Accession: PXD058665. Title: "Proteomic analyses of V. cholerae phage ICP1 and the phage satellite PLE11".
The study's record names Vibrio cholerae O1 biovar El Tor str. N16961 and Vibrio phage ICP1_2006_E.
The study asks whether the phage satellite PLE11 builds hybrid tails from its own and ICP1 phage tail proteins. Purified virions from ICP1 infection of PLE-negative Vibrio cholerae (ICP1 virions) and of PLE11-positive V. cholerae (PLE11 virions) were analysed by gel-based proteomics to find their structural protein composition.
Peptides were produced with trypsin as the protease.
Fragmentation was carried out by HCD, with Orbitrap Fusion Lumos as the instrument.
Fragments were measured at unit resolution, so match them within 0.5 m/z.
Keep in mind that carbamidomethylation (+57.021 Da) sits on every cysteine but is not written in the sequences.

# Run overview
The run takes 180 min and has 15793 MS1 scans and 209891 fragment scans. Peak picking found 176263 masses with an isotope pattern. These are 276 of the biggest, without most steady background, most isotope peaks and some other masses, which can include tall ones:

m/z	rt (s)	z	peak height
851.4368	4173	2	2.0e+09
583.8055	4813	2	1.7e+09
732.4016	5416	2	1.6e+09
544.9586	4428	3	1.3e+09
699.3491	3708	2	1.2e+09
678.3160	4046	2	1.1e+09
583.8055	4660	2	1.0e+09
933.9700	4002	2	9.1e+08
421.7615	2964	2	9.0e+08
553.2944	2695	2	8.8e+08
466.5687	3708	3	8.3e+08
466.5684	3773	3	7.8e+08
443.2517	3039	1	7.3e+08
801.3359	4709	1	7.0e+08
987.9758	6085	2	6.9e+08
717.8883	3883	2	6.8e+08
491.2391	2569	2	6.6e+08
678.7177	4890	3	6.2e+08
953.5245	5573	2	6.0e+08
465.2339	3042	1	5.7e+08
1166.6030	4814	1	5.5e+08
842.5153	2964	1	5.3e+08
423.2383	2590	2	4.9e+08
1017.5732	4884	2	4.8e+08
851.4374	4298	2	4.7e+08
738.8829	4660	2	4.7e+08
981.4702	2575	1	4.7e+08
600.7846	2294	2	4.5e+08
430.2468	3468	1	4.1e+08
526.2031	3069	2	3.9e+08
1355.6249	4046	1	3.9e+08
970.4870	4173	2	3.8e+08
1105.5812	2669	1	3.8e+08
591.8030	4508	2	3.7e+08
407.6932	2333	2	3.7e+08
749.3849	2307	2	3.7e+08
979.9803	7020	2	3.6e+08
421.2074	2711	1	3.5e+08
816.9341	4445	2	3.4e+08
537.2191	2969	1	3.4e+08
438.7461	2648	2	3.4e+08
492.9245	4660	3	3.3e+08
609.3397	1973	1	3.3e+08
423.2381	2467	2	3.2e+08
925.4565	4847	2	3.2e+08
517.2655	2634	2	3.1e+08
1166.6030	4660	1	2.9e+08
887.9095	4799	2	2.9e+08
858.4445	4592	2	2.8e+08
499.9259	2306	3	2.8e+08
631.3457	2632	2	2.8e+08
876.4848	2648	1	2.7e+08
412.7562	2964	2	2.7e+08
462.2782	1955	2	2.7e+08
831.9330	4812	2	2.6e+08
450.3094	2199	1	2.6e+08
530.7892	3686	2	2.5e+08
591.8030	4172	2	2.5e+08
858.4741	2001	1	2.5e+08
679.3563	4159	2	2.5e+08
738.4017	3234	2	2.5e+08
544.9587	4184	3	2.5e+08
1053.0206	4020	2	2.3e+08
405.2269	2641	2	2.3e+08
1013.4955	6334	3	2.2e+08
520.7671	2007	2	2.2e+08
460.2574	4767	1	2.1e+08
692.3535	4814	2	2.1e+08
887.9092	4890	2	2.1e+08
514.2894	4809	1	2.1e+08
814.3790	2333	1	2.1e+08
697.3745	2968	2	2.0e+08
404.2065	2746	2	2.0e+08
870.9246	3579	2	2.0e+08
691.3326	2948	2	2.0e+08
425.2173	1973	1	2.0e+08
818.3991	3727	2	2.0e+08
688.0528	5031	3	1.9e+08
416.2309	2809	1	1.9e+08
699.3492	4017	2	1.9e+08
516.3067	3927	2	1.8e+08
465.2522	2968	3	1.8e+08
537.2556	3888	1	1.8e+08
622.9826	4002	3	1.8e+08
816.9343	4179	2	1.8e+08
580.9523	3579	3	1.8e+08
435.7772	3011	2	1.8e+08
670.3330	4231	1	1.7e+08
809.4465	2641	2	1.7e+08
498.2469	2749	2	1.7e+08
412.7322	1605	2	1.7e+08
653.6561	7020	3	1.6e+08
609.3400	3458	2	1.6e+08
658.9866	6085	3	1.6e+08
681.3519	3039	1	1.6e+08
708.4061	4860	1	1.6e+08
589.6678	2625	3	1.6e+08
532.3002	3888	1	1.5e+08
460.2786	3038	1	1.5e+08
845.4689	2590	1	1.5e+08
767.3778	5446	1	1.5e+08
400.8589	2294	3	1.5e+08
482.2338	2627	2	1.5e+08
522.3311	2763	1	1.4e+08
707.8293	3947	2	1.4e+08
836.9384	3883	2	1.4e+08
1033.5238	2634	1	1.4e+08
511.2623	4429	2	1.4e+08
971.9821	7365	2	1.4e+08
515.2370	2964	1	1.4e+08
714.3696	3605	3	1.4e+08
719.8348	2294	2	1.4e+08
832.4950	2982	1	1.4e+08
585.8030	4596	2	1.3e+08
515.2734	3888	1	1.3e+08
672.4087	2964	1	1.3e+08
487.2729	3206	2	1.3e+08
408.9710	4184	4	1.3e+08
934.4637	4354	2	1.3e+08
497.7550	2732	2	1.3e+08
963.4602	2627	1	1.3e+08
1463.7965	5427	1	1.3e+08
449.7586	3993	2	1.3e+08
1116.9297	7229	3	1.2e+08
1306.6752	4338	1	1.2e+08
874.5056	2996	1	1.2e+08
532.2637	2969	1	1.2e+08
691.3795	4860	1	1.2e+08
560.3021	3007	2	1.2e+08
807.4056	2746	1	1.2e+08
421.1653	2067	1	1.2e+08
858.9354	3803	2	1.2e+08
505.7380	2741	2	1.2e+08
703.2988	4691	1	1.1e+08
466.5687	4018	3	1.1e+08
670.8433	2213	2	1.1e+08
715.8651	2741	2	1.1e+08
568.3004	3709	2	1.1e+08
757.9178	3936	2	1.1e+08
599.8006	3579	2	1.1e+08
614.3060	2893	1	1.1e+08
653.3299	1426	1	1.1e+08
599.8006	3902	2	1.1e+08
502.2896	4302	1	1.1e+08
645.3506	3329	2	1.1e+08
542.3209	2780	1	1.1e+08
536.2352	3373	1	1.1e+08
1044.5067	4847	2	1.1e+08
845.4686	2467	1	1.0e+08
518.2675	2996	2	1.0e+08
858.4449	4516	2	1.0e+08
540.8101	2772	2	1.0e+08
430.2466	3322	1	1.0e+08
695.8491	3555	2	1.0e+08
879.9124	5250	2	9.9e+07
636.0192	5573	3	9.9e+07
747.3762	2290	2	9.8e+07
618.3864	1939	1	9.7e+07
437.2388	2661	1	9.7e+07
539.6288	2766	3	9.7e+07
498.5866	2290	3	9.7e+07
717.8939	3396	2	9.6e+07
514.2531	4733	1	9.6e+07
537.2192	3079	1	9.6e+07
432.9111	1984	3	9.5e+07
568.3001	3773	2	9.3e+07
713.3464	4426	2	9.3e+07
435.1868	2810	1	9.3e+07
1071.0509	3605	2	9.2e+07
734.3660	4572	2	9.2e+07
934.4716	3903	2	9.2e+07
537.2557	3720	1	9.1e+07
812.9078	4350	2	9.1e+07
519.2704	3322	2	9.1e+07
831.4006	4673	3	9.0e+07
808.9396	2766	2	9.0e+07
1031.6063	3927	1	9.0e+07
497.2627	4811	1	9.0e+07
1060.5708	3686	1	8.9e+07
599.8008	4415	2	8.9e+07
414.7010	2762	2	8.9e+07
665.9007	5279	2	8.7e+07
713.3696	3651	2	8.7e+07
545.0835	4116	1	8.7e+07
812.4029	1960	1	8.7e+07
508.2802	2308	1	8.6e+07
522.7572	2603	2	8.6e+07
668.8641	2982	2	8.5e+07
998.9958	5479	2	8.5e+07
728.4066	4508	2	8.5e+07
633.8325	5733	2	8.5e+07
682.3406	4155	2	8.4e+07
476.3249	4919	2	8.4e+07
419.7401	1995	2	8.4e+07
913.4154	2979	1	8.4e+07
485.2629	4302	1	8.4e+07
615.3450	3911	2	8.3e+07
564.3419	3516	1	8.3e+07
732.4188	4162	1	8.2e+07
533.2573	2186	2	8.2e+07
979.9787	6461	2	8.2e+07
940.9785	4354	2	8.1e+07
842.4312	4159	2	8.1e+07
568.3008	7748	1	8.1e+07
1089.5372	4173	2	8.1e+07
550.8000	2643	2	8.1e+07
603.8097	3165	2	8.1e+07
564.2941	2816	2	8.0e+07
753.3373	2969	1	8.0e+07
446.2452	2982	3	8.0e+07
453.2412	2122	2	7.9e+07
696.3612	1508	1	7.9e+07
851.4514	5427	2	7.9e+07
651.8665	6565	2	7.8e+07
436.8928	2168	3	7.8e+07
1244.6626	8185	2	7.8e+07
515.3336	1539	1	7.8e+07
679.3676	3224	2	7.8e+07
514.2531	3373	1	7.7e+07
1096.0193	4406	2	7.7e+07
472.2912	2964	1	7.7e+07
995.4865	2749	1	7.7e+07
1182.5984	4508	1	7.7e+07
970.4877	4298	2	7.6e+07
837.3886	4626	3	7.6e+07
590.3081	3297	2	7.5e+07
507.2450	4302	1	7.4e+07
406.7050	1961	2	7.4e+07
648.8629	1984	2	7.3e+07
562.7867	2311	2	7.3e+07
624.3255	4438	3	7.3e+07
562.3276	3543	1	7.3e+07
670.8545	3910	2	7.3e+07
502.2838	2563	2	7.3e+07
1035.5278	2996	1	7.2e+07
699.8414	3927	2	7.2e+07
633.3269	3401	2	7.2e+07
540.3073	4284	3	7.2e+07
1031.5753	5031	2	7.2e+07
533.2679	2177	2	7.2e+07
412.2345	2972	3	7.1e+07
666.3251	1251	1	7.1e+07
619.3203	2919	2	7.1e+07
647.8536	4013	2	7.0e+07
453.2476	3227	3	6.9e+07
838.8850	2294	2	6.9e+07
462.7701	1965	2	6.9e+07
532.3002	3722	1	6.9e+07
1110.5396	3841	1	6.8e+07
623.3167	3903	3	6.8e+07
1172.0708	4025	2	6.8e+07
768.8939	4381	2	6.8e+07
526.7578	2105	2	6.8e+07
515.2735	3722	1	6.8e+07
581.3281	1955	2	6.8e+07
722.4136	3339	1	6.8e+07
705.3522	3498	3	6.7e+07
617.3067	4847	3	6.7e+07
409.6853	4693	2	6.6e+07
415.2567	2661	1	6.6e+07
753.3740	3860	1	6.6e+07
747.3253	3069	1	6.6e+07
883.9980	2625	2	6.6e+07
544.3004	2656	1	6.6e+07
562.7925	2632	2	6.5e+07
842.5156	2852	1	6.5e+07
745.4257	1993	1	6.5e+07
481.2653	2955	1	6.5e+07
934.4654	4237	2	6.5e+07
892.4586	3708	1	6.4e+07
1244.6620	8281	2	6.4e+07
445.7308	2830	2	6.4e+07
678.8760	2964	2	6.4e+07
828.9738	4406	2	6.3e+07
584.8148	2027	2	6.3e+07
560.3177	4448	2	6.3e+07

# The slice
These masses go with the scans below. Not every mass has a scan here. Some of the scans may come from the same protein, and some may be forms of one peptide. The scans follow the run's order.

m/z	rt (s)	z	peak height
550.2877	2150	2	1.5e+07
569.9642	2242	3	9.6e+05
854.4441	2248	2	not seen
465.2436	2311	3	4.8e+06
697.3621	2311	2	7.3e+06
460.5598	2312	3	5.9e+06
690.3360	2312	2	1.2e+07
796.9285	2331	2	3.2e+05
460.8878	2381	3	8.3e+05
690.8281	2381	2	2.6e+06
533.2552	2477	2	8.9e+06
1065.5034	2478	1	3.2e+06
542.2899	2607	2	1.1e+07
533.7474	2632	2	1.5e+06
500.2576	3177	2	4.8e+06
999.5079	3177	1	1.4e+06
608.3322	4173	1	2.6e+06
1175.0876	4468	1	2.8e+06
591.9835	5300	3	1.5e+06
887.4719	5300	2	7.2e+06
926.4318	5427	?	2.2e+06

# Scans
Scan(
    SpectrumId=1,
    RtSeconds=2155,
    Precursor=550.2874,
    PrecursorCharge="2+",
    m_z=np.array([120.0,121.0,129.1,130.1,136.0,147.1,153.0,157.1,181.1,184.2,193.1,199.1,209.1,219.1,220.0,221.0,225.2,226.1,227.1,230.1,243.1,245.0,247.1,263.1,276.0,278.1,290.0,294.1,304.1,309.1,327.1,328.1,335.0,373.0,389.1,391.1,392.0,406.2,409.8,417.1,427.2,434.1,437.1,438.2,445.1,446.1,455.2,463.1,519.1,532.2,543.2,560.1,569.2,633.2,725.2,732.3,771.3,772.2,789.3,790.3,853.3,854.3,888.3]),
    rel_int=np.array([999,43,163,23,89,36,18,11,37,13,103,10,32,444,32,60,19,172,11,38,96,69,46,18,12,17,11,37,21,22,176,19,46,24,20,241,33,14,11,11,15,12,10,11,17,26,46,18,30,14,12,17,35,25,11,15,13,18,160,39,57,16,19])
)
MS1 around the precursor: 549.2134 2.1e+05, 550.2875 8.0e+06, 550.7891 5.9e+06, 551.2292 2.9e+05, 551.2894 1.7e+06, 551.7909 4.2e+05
Fragment ions: 129.1 is y1-H2O+ | 136.0 is Y immonium | 147.1 is y1+ | 219.1 is a2+ | 247.1 is b2+ | 294.1 is y2+ | 304.1 is b3+ | 391.1 is y3+ | 392.0 is y3+ isotope | 519.1 is y4+ | 633.2 is y5+ | 789.3 is b7-NH3+ | 790.3 is b7-NH3+ isotope | 853.3 is y7+ | 854.3 is y7+ isotope
Call: FVGYNKPM[Oxidation]K
Estimated confidence: confident

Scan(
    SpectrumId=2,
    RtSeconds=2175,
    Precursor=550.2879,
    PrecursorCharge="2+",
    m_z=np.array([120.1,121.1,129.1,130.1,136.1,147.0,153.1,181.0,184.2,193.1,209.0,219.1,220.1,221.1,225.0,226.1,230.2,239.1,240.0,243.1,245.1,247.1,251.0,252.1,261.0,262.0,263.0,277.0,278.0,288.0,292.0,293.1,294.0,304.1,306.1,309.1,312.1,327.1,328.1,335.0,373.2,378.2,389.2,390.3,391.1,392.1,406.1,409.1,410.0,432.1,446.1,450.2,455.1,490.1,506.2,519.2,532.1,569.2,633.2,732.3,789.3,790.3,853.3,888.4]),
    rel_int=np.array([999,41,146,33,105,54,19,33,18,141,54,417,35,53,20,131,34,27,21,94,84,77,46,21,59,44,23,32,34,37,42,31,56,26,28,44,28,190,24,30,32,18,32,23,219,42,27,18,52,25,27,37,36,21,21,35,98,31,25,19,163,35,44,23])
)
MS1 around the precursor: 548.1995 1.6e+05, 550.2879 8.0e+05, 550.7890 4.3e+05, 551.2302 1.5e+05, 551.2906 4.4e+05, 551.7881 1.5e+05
The same precursor as scan 1 and at about the same time. Recurring here: that scan's b2+, b3+, y1+, y2+, y3+, y4+ and y7+.
Fragment ions: 129.1 is y1-H2O+ | 136.1 is Y immonium | 147.0 is y1+ | 219.1 is a2+ | 247.1 is b2+ | 277.0 is y2-NH3+ | 294.0 is y2+ | 304.1 is b3+ | 373.2 is y3-H2O+ | 391.1 is y3+ | 392.1 is y3+ isotope | 519.2 is y4+ | 789.3 is b7-NH3+ | 790.3 is b7-NH3+ isotope | 853.3 is y7+
Call: FVGYNKPM[Oxidation]K
Estimated confidence: confident

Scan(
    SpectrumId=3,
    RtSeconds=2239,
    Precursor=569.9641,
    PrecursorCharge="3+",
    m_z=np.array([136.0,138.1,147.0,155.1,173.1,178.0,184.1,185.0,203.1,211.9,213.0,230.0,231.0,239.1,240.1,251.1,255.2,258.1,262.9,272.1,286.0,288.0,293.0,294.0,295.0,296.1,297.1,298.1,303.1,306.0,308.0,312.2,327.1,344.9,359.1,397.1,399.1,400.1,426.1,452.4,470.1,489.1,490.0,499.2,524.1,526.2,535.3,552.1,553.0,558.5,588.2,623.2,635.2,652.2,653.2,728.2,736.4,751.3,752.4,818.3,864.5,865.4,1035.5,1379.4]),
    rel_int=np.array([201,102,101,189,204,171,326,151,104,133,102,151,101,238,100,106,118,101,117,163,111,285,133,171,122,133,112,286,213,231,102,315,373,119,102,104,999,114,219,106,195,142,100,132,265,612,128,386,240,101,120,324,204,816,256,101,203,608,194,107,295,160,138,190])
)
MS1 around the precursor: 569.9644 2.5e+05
Fragment ions: 136.0 is Y immonium | 147.0 is y1+ | 173.1 is a2+ | 258.1 is y2-H2O+ | 327.1 is y8+++ | 426.1 is b4-H2O+ | 470.1 is b9-H2O++ | 489.1 is y4+ | 635.2 is y5-NH3+ | 652.2 is y5+ | 653.2 is y5+ isotope | 751.3 is y6+ | 752.4 is y6+ isotope | 864.5 is y7+ | 865.4 is y7+ isotope | 1035.5 is y9+ | 1379.4 is y12+
Call: VTKDDNGNLVYRGEK
Estimated confidence: confident

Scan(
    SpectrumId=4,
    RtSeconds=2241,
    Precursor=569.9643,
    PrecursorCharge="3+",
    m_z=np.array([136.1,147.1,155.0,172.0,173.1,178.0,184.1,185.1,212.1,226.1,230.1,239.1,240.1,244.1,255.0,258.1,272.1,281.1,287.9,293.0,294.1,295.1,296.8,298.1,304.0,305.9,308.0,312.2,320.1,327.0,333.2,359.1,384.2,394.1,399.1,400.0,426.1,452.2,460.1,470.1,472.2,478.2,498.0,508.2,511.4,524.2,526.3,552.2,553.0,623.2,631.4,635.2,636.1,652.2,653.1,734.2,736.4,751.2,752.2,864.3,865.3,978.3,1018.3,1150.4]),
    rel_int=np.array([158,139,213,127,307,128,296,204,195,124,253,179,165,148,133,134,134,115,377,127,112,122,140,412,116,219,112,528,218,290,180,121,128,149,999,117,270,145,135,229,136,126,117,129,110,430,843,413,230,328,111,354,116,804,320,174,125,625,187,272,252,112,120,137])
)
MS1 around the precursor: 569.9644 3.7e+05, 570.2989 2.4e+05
The same precursor as scan 3 and at about the same time. Recurring here: scan 3's y1+, y5+, y6+ and y7+.
Fragment ions: 136.1 is Y immonium | 147.1 is y1+ | 173.1 is a2+ | 327.0 is y8+++ or y5++ | 333.2 is y3+ | 426.1 is b4-H2O+ | 470.1 is b9-H2O++ | 652.2 is y5+ | 653.1 is y5+ isotope | 734.2 is y6-NH3+ | 751.2 is y6+ | 752.2 is y6+ isotope | 864.3 is y7+ | 978.3 is y8+
Call: VTKDDNGNLVYRGEK
Estimated confidence: probable

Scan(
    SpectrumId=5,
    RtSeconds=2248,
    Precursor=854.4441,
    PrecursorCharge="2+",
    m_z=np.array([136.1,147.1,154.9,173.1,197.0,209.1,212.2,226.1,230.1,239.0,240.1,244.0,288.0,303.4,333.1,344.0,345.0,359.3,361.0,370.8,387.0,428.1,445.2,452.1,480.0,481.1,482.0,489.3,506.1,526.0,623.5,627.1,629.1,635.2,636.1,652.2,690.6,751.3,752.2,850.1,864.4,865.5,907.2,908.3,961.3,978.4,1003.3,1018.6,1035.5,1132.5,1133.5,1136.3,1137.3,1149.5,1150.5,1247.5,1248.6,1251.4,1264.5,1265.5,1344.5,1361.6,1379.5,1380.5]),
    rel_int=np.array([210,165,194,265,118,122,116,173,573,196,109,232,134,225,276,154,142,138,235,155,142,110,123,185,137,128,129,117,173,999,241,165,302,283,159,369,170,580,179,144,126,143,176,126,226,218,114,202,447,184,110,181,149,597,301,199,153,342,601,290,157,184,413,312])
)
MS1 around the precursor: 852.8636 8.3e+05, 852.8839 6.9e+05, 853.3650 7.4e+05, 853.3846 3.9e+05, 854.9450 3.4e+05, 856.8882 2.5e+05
Same neutral mass as scan 4, in a different charge state and at about the same time. The peaks in common include scan 4's y1+, y3+, y5+, y6+, y7+ and y8+.
Fragment ions: 136.1 is Y immonium | 147.1 is y1+ | 173.1 is a2+ | 333.1 is y3+ | 489.3 is y4+ | 635.2 is y5-NH3+ | 652.2 is y5+ | 751.3 is y6+ | 752.2 is y6+ isotope | 864.4 is y7+ | 978.4 is y8+ | 1035.5 is y9+ | 1149.5 is y10+ | 1150.5 is y10+ isotope | 1247.5 is y11-NH3+ | 1248.6 is y11-NH3+ isotope | 1264.5 is y11+ | 1265.5 is y11+ isotope | 1361.6 is y12-H2O+ | 1379.5 is y12+ | 1380.5 is y12+ isotope
Call: VTKDDNGNLVYRGEK
Estimated confidence: confident

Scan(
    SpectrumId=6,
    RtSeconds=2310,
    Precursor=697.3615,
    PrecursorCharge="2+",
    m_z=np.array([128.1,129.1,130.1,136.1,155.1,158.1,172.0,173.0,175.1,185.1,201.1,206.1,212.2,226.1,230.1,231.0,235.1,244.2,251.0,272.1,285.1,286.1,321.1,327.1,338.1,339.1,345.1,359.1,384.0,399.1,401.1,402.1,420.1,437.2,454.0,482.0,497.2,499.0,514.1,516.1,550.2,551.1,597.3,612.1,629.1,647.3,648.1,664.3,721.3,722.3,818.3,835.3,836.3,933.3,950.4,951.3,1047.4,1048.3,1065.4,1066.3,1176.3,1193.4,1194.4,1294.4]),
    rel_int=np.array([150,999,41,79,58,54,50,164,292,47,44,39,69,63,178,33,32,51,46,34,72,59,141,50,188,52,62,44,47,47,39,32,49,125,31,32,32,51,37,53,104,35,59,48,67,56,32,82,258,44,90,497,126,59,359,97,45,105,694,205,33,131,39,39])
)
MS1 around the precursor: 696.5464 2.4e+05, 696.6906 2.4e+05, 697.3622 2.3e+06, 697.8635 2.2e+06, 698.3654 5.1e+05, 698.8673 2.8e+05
Relative to scan 3, the neutral mass is about 314.16 Da lighter. Moved by the same mass: scan 3's y4+ to 175.1 (y1+ here), y5+ to 338.1 (y2+ here), y6+ to 437.2 (y3+ here), y7+ to 550.2 (y4+ here), y9+ to 721.3 (y6+ here).
Fragment ions: 136.1 is Y immonium | 158.1 is y1-NH3+ | 173.0 is a2+ | 175.1 is y1+ | 201.1 is b2+ | 321.1 is y2-NH3+ | 338.1 is y2+ | 420.1 is y3-NH3+ | 437.2 is y3+ | 550.2 is y4+ | 551.1 is y4+ isotope | 597.3 is y10++ | 647.3 is y5-NH3+ | 664.3 is y5+ | 721.3 is y6+ | 722.3 is y6+ isotope | 818.3 is y7-NH3+ | 835.3 is y7+ | 836.3 is y7+ isotope | 933.3 is y8-NH3+ | 950.4 is y8+ | 951.3 is y8+ isotope | 1047.4 is y9-H2O+ | 1048.3 is y9-NH3+ | 1065.4 is y9+ | 1066.3 is y9+ isotope | 1193.4 is y10+ | 1194.4 is y10+ isotope | 1294.4 is y11+
Call: VTKDDNGNLVYR
Estimated confidence: confident

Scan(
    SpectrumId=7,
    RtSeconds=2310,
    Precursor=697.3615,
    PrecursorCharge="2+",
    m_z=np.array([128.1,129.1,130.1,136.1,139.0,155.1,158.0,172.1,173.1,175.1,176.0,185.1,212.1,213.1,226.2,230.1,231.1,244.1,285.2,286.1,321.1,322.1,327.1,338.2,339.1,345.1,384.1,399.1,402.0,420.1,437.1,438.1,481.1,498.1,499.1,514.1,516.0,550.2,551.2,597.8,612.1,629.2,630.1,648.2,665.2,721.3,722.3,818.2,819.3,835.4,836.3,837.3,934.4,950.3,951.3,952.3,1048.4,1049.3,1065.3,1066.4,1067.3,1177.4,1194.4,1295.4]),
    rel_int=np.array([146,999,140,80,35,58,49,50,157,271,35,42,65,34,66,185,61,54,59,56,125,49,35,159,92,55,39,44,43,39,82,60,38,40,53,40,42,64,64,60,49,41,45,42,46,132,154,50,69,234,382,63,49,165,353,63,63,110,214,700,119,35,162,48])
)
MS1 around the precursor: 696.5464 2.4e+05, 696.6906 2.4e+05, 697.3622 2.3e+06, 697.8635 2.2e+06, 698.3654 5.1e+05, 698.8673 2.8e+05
Same precursor as scan 6 and at about the same time. The peaks in common include scan 6's y1+, y2+, y3+, y4+, y6+, y7+, y8+ and y9+.
Fragment ions: 136.1 is Y immonium | 158.0 is y1-NH3+ | 173.1 is a2+ | 175.1 is y1+ | 321.1 is y2-NH3+ | 338.2 is y2+ | 420.1 is y3-NH3+ | 437.1 is y3+ | 550.2 is y4+ | 721.3 is y6+ | 818.2 is y7-NH3+ | 835.4 is y7+ | 950.3 is y8+ | 1048.4 is y9-NH3+ | 1065.3 is y9+
Call: VTKDDNGNLVYR
Estimated confidence: confident

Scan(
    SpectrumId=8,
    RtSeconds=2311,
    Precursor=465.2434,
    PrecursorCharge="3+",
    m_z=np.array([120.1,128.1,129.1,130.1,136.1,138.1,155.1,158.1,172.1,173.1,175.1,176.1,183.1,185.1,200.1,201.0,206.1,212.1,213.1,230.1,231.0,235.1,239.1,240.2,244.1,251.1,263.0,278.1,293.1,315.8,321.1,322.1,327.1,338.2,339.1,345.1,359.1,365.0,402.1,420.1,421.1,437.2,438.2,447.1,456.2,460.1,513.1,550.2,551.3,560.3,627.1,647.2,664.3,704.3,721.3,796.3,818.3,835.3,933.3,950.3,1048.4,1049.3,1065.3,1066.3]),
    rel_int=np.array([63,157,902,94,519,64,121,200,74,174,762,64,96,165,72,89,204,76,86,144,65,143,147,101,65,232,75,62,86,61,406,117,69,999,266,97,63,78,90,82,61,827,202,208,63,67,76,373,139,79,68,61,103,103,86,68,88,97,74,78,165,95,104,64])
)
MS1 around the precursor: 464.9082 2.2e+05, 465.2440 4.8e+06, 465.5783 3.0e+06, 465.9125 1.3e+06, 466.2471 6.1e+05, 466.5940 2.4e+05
The same neutral mass as scan 6, at another charge and at about the same time. Shared peaks include scan 6's y2+, y3+, y4+, y5+, y6+, y7+, y8+ and y9+.
Fragment ions: 136.1 is Y immonium | 158.1 is y1-NH3+ | 173.1 is a2+ | 175.1 is y1+ | 183.1 is b2-H2O+ | 201.0 is b2+ | 338.2 is y2+ | 420.1 is y3-NH3+ | 437.2 is y3+ | 438.2 is y3+ isotope | 550.2 is y4+ | 551.3 is y4+ isotope | 664.3 is y5+ | 704.3 is y6-NH3+ | 721.3 is y6+ | 818.3 is y7-NH3+ | 835.3 is y7+ | 933.3 is y8-NH3+ | 950.3 is y8+ | 1048.4 is y9-NH3+ | 1049.3 is y9-NH3+ isotope | 1065.3 is y9+ | 1066.3 is y9+ isotope
Call: VTKDDNGNLVYR
Estimated confidence: confident

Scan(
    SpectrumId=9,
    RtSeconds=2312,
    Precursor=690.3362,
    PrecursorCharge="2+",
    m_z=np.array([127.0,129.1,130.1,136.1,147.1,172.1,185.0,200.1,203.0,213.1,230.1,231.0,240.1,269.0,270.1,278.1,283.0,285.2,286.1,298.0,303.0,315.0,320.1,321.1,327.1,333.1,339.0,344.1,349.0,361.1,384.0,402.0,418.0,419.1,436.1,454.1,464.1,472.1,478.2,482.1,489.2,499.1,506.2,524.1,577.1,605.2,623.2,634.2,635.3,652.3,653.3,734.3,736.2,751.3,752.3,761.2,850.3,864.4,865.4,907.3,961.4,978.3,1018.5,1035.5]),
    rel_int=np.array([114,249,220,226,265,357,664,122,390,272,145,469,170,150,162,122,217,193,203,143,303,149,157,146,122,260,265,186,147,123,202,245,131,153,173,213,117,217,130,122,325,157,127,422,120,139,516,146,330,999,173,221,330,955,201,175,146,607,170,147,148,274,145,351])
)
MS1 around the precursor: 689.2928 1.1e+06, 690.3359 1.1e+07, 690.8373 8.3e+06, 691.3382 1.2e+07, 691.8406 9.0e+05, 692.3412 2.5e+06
Relative to scan 3, this peptide measures about 328.21 Da lighter. Shared peaks include that scan's y1+, y4+, y5+, y6+, y7+ and y9+.
Fragment ions: 129.1 is y1-H2O+ | 136.1 is Y immonium | 147.1 is y1+ | 203.0 is a2+ | 213.1 is b2-H2O+ | 231.0 is b2+ | 315.0 is y3-H2O+ | 327.1 is b3-H2O+ | 333.1 is y3+ | 384.0 is b4-H2O+ | 402.0 is b4+ | 489.2 is y4+ | 499.1 is b5-NH3+ | 524.1 is b9++ | 634.2 is y5-H2O+ | 635.3 is y5-NH3+ | 652.3 is y5+ | 653.3 is y5+ isotope | 734.3 is y6-NH3+ | 751.3 is y6+ | 752.3 is y6+ isotope | 864.4 is y7+ | 865.4 is y7+ isotope | 978.3 is y8+ | 1018.5 is y9-NH3+ | 1035.5 is y9+
Call: DDNGNLVYRGEK
Estimated confidence: confident

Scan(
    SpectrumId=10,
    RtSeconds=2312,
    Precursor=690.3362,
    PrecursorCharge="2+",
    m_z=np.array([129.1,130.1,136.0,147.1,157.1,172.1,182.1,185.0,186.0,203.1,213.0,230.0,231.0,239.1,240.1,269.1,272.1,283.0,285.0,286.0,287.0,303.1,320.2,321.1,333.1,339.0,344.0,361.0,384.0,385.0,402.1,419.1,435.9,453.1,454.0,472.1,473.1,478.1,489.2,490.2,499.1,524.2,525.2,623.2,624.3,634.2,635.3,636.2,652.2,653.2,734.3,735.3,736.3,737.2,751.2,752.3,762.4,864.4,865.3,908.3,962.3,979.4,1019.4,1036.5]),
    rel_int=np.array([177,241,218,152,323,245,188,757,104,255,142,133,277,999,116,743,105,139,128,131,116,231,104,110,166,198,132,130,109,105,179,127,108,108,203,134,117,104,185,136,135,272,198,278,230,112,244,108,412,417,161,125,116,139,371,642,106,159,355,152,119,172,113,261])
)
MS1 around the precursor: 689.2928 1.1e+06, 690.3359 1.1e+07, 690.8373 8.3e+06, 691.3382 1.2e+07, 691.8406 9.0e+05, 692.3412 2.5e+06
The same precursor as scan 9 and at about the same time. The peaks in common include that scan's b2+, b4+, y1+, y3+, y4+, y5+, y6+ and y7+.
Fragment ions: 129.1 is y1-H2O+ | 136.0 is Y immonium | 147.1 is y1+ | 203.1 is a2+ | 213.0 is b2-H2O+ | 231.0 is b2+ | 333.1 is y3+ | 384.0 is b4-H2O+ | 402.1 is b4+ | 472.1 is y4-NH3+ | 489.2 is y4+ | 499.1 is b5-NH3+ | 635.3 is y5-NH3+ | 636.2 is y5-NH3+ isotope | 652.2 is y5+ | 734.3 is y6-NH3+ | 751.2 is y6+ | 864.4 is y7+
Call: DDNGNLVYRGEK
Estimated confidence: confident

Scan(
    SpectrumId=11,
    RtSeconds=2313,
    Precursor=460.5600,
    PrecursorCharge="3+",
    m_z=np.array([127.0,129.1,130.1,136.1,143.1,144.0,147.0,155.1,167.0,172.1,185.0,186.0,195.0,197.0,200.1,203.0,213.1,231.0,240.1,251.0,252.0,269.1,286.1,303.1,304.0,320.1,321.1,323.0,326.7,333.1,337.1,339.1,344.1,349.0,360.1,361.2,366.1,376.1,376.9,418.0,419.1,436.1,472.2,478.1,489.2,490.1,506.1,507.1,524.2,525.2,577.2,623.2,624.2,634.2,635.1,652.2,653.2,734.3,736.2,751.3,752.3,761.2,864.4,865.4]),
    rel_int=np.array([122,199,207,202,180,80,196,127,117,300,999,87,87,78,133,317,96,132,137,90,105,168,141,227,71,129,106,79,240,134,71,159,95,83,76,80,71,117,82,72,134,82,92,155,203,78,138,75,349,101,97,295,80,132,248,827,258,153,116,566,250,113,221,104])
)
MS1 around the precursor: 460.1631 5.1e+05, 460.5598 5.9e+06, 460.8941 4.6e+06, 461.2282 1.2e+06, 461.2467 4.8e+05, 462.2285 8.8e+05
The same neutral mass as scan 9, at another charge and at about the same time. Shared peaks include that scan's b2+, b9++, y1+, y3+, y4+, y5+, y6+ and y7+.
Fragment ions: 136.1 is Y immonium | 147.0 is y1+ | 167.0 is y3++ | 203.0 is a2+ | 231.0 is b2+ | 333.1 is y3+ | 376.1 is y6++ | 472.2 is y4-NH3+ | 489.2 is y4+ | 490.1 is y4+ isotope | 524.2 is b9++ | 652.2 is y5+ | 653.2 is y5+ isotope | 751.3 is y6+ | 752.3 is y6+ isotope | 864.4 is y7+ | 865.4 is y7+ isotope
Call: DDNGNLVYRGEK
Estimated confidence: confident

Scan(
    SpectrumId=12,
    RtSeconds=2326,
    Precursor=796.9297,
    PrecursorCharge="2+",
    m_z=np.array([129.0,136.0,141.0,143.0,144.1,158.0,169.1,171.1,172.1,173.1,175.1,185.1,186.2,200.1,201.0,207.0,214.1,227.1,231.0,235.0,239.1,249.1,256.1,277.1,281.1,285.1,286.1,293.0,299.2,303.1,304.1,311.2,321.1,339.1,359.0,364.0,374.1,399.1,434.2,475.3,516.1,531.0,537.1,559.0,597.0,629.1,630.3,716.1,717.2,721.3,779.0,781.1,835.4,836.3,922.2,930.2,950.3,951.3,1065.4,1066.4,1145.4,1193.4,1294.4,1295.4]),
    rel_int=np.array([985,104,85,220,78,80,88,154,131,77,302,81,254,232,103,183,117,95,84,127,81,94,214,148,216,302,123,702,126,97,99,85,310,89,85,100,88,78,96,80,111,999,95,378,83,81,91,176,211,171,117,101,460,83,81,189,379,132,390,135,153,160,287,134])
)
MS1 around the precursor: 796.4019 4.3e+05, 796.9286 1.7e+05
Against scan 6, this peptide measures about 199.14 Da heavier. Shared peaks include that scan's y1+, y6+, y7+, y8+, y9+, y10+ and y11+.
Fragment ions: 136.0 is Y immonium | 158.0 is y1-NH3+ | 175.1 is y1+ | 200.1 is b2+ | 281.1 is b3-H2O+ | 299.2 is b3+ | 321.1 is y2-NH3+ | 721.3 is y6+ | 835.4 is y7+ | 836.3 is y7+ isotope | 950.3 is y8+ | 951.3 is y8+ isotope | 1065.4 is y9+ | 1066.4 is y9+ isotope | 1193.4 is y10+ | 1294.4 is y11+ | 1295.4 is y11+ isotope
Call: AKVTKDDNGNLVYR
Estimated confidence: confident

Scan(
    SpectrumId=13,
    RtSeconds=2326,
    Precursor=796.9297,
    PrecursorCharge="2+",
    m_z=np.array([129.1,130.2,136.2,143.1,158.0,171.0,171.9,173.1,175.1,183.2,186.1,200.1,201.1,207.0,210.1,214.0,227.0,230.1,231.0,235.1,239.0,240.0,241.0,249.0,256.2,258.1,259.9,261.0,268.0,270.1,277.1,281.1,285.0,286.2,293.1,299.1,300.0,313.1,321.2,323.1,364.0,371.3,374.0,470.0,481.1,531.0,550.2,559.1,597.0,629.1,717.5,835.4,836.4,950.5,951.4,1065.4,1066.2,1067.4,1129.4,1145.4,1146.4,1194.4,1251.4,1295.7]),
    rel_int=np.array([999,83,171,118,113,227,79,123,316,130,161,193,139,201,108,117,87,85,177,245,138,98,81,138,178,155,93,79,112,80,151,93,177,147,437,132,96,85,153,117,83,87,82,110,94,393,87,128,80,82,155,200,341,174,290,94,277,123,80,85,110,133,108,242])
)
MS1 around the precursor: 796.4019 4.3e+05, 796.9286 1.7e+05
The same precursor as scan 12 and at about the same time. Recurring here: scan 12's b2+, b3+, y1+, y7+, y8+ and y9+.
Fragment ions: 136.2 is Y immonium | 158.0 is y1-NH3+ | 175.1 is y1+ | 183.2 is b2-NH3+ | 200.1 is b2+ | 281.1 is b3-H2O+ | 299.1 is b3+ | 321.2 is y2-NH3+ | 550.2 is y4+ | 835.4 is y7+ | 950.5 is y8+ | 1065.4 is y9+
Call: AKVTKDDNGNLVYR
Estimated confidence: confident

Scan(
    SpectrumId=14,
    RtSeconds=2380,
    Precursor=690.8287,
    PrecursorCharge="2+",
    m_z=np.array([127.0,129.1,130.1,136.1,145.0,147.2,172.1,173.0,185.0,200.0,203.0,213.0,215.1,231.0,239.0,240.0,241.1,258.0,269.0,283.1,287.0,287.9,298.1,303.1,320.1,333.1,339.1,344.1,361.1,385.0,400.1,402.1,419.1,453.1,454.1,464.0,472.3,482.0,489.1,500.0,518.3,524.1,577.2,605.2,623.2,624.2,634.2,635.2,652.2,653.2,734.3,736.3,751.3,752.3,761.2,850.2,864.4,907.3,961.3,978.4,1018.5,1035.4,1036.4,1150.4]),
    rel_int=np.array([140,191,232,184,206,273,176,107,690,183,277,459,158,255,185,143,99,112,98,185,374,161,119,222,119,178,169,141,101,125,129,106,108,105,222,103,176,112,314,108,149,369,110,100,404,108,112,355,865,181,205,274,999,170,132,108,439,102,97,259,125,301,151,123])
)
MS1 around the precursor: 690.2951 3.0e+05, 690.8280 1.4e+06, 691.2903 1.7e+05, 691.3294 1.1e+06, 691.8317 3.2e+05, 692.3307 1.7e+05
Compared with scan 11, this peptide measures about 0.98 Da heavier. The peaks in common include scan 11's b2+, y1+, y3+, y4+, y5+, y6+ and y7+.
Fragment ions: 136.1 is Y immonium | 147.2 is y1+ | 203.0 is a2+ | 213.0 is b2-H2O+ | 231.0 is b2+ | 258.0 is y2-H2O+ | 333.1 is y3+ | 385.0 is b4-H2O+ | 489.1 is y4+ | 500.0 is b5-NH3+ | 518.3 is y9++ | 634.2 is y5-H2O+ | 635.2 is y5-NH3+ | 652.2 is y5+ | 653.2 is y5+ isotope | 734.3 is y6-NH3+ | 751.3 is y6+ | 752.3 is y6+ isotope | 864.4 is y7+ | 978.4 is y8+ | 1018.5 is y9-NH3+ | 1035.4 is y9+ | 1036.4 is y9+ isotope | 1150.4 is y10+
Call: DDN[Deamidated]GNLVYRGEK
Estimated confidence: confident

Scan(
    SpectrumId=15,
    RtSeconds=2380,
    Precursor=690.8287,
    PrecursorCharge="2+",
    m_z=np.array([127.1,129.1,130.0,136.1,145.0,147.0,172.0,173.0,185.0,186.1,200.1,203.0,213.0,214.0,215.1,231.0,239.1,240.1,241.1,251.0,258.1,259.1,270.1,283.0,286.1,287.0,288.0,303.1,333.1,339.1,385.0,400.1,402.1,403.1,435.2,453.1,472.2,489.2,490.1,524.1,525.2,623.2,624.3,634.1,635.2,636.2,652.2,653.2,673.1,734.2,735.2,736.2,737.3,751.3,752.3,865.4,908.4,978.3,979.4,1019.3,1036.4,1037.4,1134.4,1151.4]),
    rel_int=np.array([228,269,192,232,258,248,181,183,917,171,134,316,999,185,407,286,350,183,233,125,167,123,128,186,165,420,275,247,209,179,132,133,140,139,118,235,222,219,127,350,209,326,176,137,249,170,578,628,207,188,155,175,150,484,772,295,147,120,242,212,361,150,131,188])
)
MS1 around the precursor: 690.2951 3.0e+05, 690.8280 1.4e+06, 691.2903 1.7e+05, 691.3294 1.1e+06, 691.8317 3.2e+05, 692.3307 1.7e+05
Same precursor as scan 14 and at about the same time. A modification may sit on another residue here, which would move the fragments between the two sites. The peaks in common include scan 14's b2+, y1+ and y3+.
Fragment ions: 129.1 is y1-H2O+ | 136.1 is Y immonium | 147.0 is y1+ | 203.0 is a2+ | 213.0 is b2-H2O+ | 231.0 is b2+ | 258.1 is y2-H2O+ | 333.1 is y3+ | 385.0 is b4-NH3+ | 402.1 is b4+ | 472.2 is y4-H2O+ | 635.2 is y5-H2O+ | 653.2 is y5+ | 752.3 is y6+ | 865.4 is y7+ | 979.4 is y8+ | 1036.4 is y9+ | 1037.4 is y9+ isotope
Call: DDNGNLVYR[Deamidated]GEK
Estimated confidence: confident

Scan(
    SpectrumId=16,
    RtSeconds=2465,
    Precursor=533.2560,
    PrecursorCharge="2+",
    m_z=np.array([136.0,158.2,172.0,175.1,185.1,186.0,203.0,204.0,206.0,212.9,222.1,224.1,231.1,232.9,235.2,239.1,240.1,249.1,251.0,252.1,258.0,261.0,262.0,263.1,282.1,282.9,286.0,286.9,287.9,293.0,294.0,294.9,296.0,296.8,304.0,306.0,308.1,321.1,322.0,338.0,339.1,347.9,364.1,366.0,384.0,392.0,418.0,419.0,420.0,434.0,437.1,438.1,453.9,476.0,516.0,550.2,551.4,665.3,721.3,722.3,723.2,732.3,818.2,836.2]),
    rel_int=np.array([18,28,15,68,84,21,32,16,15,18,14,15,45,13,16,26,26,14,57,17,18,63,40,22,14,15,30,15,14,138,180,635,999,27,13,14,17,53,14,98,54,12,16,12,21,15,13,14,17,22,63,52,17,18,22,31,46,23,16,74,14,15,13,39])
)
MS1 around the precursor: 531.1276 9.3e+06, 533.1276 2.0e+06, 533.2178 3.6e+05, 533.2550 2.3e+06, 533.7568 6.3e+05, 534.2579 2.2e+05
Against scan 9, the neutral mass is about 314.16 Da lighter. Recurring here: that scan's b2+. Moved by the same mass: that scan's y4+ to 175.1 (y1+ here), y5+ to 338.0 (y2+ here), y6+ to 437.1 (y3+ here), y7+ to 550.2 (y4+ here).
Fragment ions: 175.1 is y1+ | 203.0 is a2+ | 231.1 is b2+ | 321.1 is y2-NH3+ | 338.0 is y2+ | 384.0 is b4-H2O+ | 437.1 is y3+ | 516.0 is b5+ | 550.2 is y4+
Call: DDNGNLVYR
Estimated confidence: probable

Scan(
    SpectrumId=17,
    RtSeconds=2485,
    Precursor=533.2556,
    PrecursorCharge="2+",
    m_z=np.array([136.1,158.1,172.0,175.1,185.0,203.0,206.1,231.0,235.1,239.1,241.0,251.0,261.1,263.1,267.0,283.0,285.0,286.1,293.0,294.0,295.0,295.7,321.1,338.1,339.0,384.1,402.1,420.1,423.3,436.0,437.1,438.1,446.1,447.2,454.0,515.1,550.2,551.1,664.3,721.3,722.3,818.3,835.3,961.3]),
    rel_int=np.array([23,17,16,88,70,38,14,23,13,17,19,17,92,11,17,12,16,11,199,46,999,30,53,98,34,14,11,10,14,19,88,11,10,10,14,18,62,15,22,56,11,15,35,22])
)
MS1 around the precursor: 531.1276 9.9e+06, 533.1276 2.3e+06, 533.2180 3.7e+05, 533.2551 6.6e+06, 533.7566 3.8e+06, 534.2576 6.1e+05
The same precursor as scan 16 and at about the same time. Shared peaks include scan 16's b2+, y1+, y2+, y3+ and y4+.
Fragment ions: 136.1 is Y immonium | 175.1 is y1+ | 203.0 is a2+ | 231.0 is b2+ | 321.1 is y2-NH3+ | 338.1 is y2+ | 437.1 is y3+ | 438.1 is y3+ isotope | 550.2 is y4+ | 551.1 is y4+ isotope | 664.3 is y5+ | 721.3 is y6+ | 722.3 is y6+ isotope | 835.3 is y7+
Call: DDNGNLVYR
Estimated confidence: confident

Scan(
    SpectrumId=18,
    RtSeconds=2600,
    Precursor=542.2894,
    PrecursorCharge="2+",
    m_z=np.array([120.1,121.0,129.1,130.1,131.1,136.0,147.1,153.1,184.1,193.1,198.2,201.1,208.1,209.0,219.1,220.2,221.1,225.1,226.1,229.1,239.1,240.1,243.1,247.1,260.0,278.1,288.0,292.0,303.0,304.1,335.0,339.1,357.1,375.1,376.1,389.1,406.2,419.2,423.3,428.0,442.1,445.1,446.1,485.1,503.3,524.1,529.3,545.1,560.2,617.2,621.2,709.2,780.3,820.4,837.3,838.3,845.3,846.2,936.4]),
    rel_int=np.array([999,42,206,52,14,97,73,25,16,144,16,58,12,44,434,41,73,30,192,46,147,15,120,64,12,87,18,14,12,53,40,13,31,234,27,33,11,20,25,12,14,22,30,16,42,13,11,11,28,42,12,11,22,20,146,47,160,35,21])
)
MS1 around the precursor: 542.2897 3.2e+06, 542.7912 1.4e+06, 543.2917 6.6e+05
Against scan 1, the neutral mass is about 16.00 Da lighter. Recurring here: scan 1's b2+, b3+ and y1+. Shifted by that mass: scan 1's y2+ to 278.1, y3+ to 375.1, y4+ to 503.3, y5+ to 617.2, y7+ to 837.3.
Fragment ions: 129.1 is y1-H2O+ | 136.0 is Y immonium | 147.1 is y1+ | 219.1 is a2+ | 229.1 is b2-H2O+ | 247.1 is b2+ | 278.1 is y2+ | 304.1 is b3+ | 357.1 is y3-H2O+ | 375.1 is y3+ | 376.1 is y3+ isotope | 419.2 is y7++ | 503.3 is y4+ | 617.2 is y5+ | 780.3 is y6+ | 820.4 is y7-NH3+ | 837.3 is y7+ | 838.3 is y7+ isotope | 936.4 is y8+
Call: FVGYNKPMK
Estimated confidence: confident

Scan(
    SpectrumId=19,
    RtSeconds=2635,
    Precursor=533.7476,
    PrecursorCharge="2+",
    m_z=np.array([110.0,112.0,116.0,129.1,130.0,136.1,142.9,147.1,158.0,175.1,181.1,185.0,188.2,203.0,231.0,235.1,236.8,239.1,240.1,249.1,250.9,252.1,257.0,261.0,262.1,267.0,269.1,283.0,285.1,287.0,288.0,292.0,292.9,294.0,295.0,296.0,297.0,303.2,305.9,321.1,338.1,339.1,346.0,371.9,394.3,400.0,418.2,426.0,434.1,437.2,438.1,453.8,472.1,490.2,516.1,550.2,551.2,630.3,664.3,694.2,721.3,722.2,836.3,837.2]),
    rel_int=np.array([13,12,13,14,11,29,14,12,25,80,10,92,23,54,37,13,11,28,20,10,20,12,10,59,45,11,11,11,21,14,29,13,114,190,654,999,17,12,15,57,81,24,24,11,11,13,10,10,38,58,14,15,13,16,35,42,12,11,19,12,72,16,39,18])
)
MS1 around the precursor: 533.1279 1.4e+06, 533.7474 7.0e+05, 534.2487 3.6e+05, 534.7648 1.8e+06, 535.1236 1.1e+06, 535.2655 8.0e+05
Against scan 16, this peptide measures about 0.98 Da heavier. Shared peaks include that scan's b2+, y1+, y2+, y3+ and y4+.
Fragment ions: 136.1 is Y immonium | 158.0 is y1-NH3+ | 175.1 is y1+ | 203.0 is a2+ | 231.0 is b2+ | 321.1 is y2-NH3+ | 338.1 is y2+ | 346.0 is b3+ | 437.2 is y3+ | 438.1 is y3+ isotope | 550.2 is y4+ | 551.2 is y4+ isotope | 721.3 is y6+ | 722.2 is y6+ isotope | 836.3 is y7+ | 837.2 is y7+ isotope
Call: DDN[Deamidated]GNLVYR
Estimated confidence: probable

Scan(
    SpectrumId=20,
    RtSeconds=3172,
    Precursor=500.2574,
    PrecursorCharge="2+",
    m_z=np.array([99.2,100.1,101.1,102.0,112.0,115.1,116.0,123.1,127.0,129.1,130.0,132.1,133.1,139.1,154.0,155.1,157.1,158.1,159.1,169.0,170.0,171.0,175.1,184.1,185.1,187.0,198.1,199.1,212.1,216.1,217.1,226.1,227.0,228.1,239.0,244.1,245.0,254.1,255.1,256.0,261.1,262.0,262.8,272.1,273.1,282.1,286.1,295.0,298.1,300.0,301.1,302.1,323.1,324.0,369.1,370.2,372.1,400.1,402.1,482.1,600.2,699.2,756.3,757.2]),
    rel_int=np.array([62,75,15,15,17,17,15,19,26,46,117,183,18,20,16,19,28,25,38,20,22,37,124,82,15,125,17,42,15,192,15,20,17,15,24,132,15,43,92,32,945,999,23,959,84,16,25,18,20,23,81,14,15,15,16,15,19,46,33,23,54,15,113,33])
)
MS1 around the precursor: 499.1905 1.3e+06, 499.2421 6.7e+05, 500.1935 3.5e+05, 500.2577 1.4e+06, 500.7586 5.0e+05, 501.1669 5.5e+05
Fragment ions: 157.1 is y1-H2O+ | 159.1 is W immonium | 175.1 is y1+ | 216.1 is a2+ | 244.1 is b2+ | 254.1 is y2-H2O+ | 255.1 is y2-NH3+ | 272.1 is y2+ | 301.1 is b3+ | 400.1 is b4+ | 600.2 is y5+ | 756.3 is y7+ | 757.2 is y7+ isotope
Call: GWGVVNDPR
Estimated confidence: confident

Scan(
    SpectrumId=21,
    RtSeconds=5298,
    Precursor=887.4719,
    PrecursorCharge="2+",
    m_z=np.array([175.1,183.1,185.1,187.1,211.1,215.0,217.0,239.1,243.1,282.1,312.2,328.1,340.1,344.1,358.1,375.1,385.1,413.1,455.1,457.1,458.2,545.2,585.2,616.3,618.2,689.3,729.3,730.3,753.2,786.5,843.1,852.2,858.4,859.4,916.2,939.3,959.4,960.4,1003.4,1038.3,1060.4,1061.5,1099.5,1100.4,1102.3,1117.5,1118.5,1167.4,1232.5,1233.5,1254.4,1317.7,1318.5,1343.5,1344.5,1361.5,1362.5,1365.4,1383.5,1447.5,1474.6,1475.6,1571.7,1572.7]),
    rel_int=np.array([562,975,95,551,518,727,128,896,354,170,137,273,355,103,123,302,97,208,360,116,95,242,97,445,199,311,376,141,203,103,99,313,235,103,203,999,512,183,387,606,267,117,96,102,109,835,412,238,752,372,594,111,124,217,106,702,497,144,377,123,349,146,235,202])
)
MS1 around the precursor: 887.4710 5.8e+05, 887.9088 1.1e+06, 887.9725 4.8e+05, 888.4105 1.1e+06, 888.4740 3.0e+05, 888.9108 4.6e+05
Fragment ions: 175.1 is y1+ or a2+ | 185.1 is b2-H2O+ | 282.1 is b3-H2O+ | 358.1 is y3-NH3+ | 375.1 is y3+ | 385.1 is a4+ | 413.1 is b4+ | 545.2 is y5+ | 616.3 is y6+ | 729.3 is y7+ | 730.3 is y7+ isotope | 786.5 is y15++ | 858.4 is y8+ | 859.4 is y8+ isotope | 916.2 is b9+ | 959.4 is y9+ | 960.4 is y9+ isotope | 1060.4 is y10+ | 1061.5 is y10+ isotope | 1099.5 is y11-H2O+ | 1100.4 is y11-NH3+ | 1117.5 is y11+ | 1118.5 is y11+ isotope | 1232.5 is y12+ | 1233.5 is y12+ isotope | 1343.5 is y13-H2O+ | 1361.5 is y13+ | 1362.5 is y13+ isotope | 1474.6 is y14+ | 1475.6 is y14+ isotope | 1571.7 is y15+ | 1572.7 is y15+ isotope
Call: TTPLEDGTTEIAGLSIR
Estimated confidence: confident

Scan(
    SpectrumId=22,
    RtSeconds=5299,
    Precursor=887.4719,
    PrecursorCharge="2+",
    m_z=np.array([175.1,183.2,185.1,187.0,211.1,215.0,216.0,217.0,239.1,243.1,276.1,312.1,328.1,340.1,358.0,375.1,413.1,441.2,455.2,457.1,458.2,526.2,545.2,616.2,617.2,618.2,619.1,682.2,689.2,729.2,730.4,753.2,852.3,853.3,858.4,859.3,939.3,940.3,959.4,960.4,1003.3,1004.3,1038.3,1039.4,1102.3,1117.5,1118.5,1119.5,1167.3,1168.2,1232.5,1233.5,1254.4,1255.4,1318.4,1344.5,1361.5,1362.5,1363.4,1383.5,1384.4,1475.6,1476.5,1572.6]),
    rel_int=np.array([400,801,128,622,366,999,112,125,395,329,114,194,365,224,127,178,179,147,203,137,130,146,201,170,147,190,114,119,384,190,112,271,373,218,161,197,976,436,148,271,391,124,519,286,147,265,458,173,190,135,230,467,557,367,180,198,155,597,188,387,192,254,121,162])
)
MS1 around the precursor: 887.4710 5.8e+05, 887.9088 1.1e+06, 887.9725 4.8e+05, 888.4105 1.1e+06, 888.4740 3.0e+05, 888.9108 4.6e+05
Same precursor as scan 21 and at about the same time. Shared peaks include that scan's y3+, y5+, y6+, y8+, y9+, y11+, y12+ and y13+.
Fragment ions: 175.1 is y1+ or a2+ | 185.1 is b2-H2O+ | 375.1 is y3+ | 413.1 is b4+ | 545.2 is y5+ | 616.2 is y6+ | 729.2 is y7+ or y14-H2O++ | 858.4 is y8+ | 959.4 is y9+ | 1117.5 is y11+ | 1232.5 is y12+ | 1361.5 is y13+
Call: TTPLEDGTTEIAGLSIR
Estimated confidence: probable

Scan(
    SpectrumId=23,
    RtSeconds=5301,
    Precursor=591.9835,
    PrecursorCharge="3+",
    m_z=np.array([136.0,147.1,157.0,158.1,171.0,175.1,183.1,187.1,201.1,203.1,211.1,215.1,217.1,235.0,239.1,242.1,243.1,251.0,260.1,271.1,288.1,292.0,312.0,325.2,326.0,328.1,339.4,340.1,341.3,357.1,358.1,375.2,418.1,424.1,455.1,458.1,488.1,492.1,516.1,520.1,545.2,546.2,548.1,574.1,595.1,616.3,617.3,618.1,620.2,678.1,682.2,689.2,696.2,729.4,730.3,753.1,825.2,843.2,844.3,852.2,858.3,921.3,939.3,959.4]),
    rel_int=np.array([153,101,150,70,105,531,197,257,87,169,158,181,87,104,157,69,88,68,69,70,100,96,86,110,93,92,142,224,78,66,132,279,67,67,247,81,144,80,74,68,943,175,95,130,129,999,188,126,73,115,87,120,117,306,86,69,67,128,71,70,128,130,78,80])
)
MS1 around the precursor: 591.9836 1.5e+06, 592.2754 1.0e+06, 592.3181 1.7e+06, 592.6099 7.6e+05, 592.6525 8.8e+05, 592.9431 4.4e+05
Same neutral mass as scan 21, in a different charge state and at about the same time. The peaks in common include that scan's y3+, y5+, y6+, y7+, y8+ and y9+.
Fragment ions: 157.0 is y1-H2O+ | 175.1 is y1+ | 203.1 is b2+ | 271.1 is y2-NH3+ | 288.1 is y2+ | 357.1 is y3-H2O+ | 358.1 is y3-NH3+ | 375.2 is y3+ | 488.1 is y4+ | 545.2 is y5+ | 546.2 is y5+ isotope | 616.3 is y6+ | 617.3 is y6+ isotope | 729.4 is y7+ | 730.3 is y7+ isotope | 858.3 is y8+ | 959.4 is y9+
Call: TTPLEDGTTEIAGLSIR
Estimated confidence: confident

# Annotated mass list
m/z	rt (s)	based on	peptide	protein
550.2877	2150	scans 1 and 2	FVGYNKPM[Oxidation]K	ORF125
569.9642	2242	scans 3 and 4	VTKDDNGNLVYRGEK	ORF125
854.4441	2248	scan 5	VTKDDNGNLVYRGEK	ORF125
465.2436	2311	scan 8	VTKDDNGNLVYR	ORF125
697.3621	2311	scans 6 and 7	VTKDDNGNLVYR	ORF125
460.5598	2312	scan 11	DDNGNLVYRGEK	ORF125
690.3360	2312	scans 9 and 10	DDNGNLVYRGEK	ORF125
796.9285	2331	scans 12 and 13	AKVTKDDNGNLVYR	ORF125
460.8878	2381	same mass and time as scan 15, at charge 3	DDNGNLVYR[Deamidated]GEK	ORF125
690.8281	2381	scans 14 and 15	DDN[Deamidated]GNLVYRGEK	ORF125
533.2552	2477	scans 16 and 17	DDNGNLVYR	ORF125
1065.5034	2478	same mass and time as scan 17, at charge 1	DDNGNLVYR	ORF125
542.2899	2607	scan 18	FVGYNKPMK	ORF125
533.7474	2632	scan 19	DDN[Deamidated]GNLVYR	ORF125
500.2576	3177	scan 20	GWGVVNDPR	ORF125
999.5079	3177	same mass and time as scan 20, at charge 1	GWGVVNDPR	ORF125
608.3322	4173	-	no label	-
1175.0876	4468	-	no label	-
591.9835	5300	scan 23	TTPLEDGTTEIAGLSIR	ORF125
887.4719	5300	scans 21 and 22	TTPLEDGTTEIAGLSIR	ORF125
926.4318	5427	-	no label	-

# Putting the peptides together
- Scans 1, 2, 3, 4, 5, 6, 7, 8, 9, 10, 11, 12, 13, 14, 15, 16, 17, 18, 19, 20, 21, 22 and 23: 8 peptides of Uncharacterized protein ORF125 (ORF125, F1D1E8, Vibrio phage ICP1). These scans cover residues 142-167 and 172-197 of its 278 residues.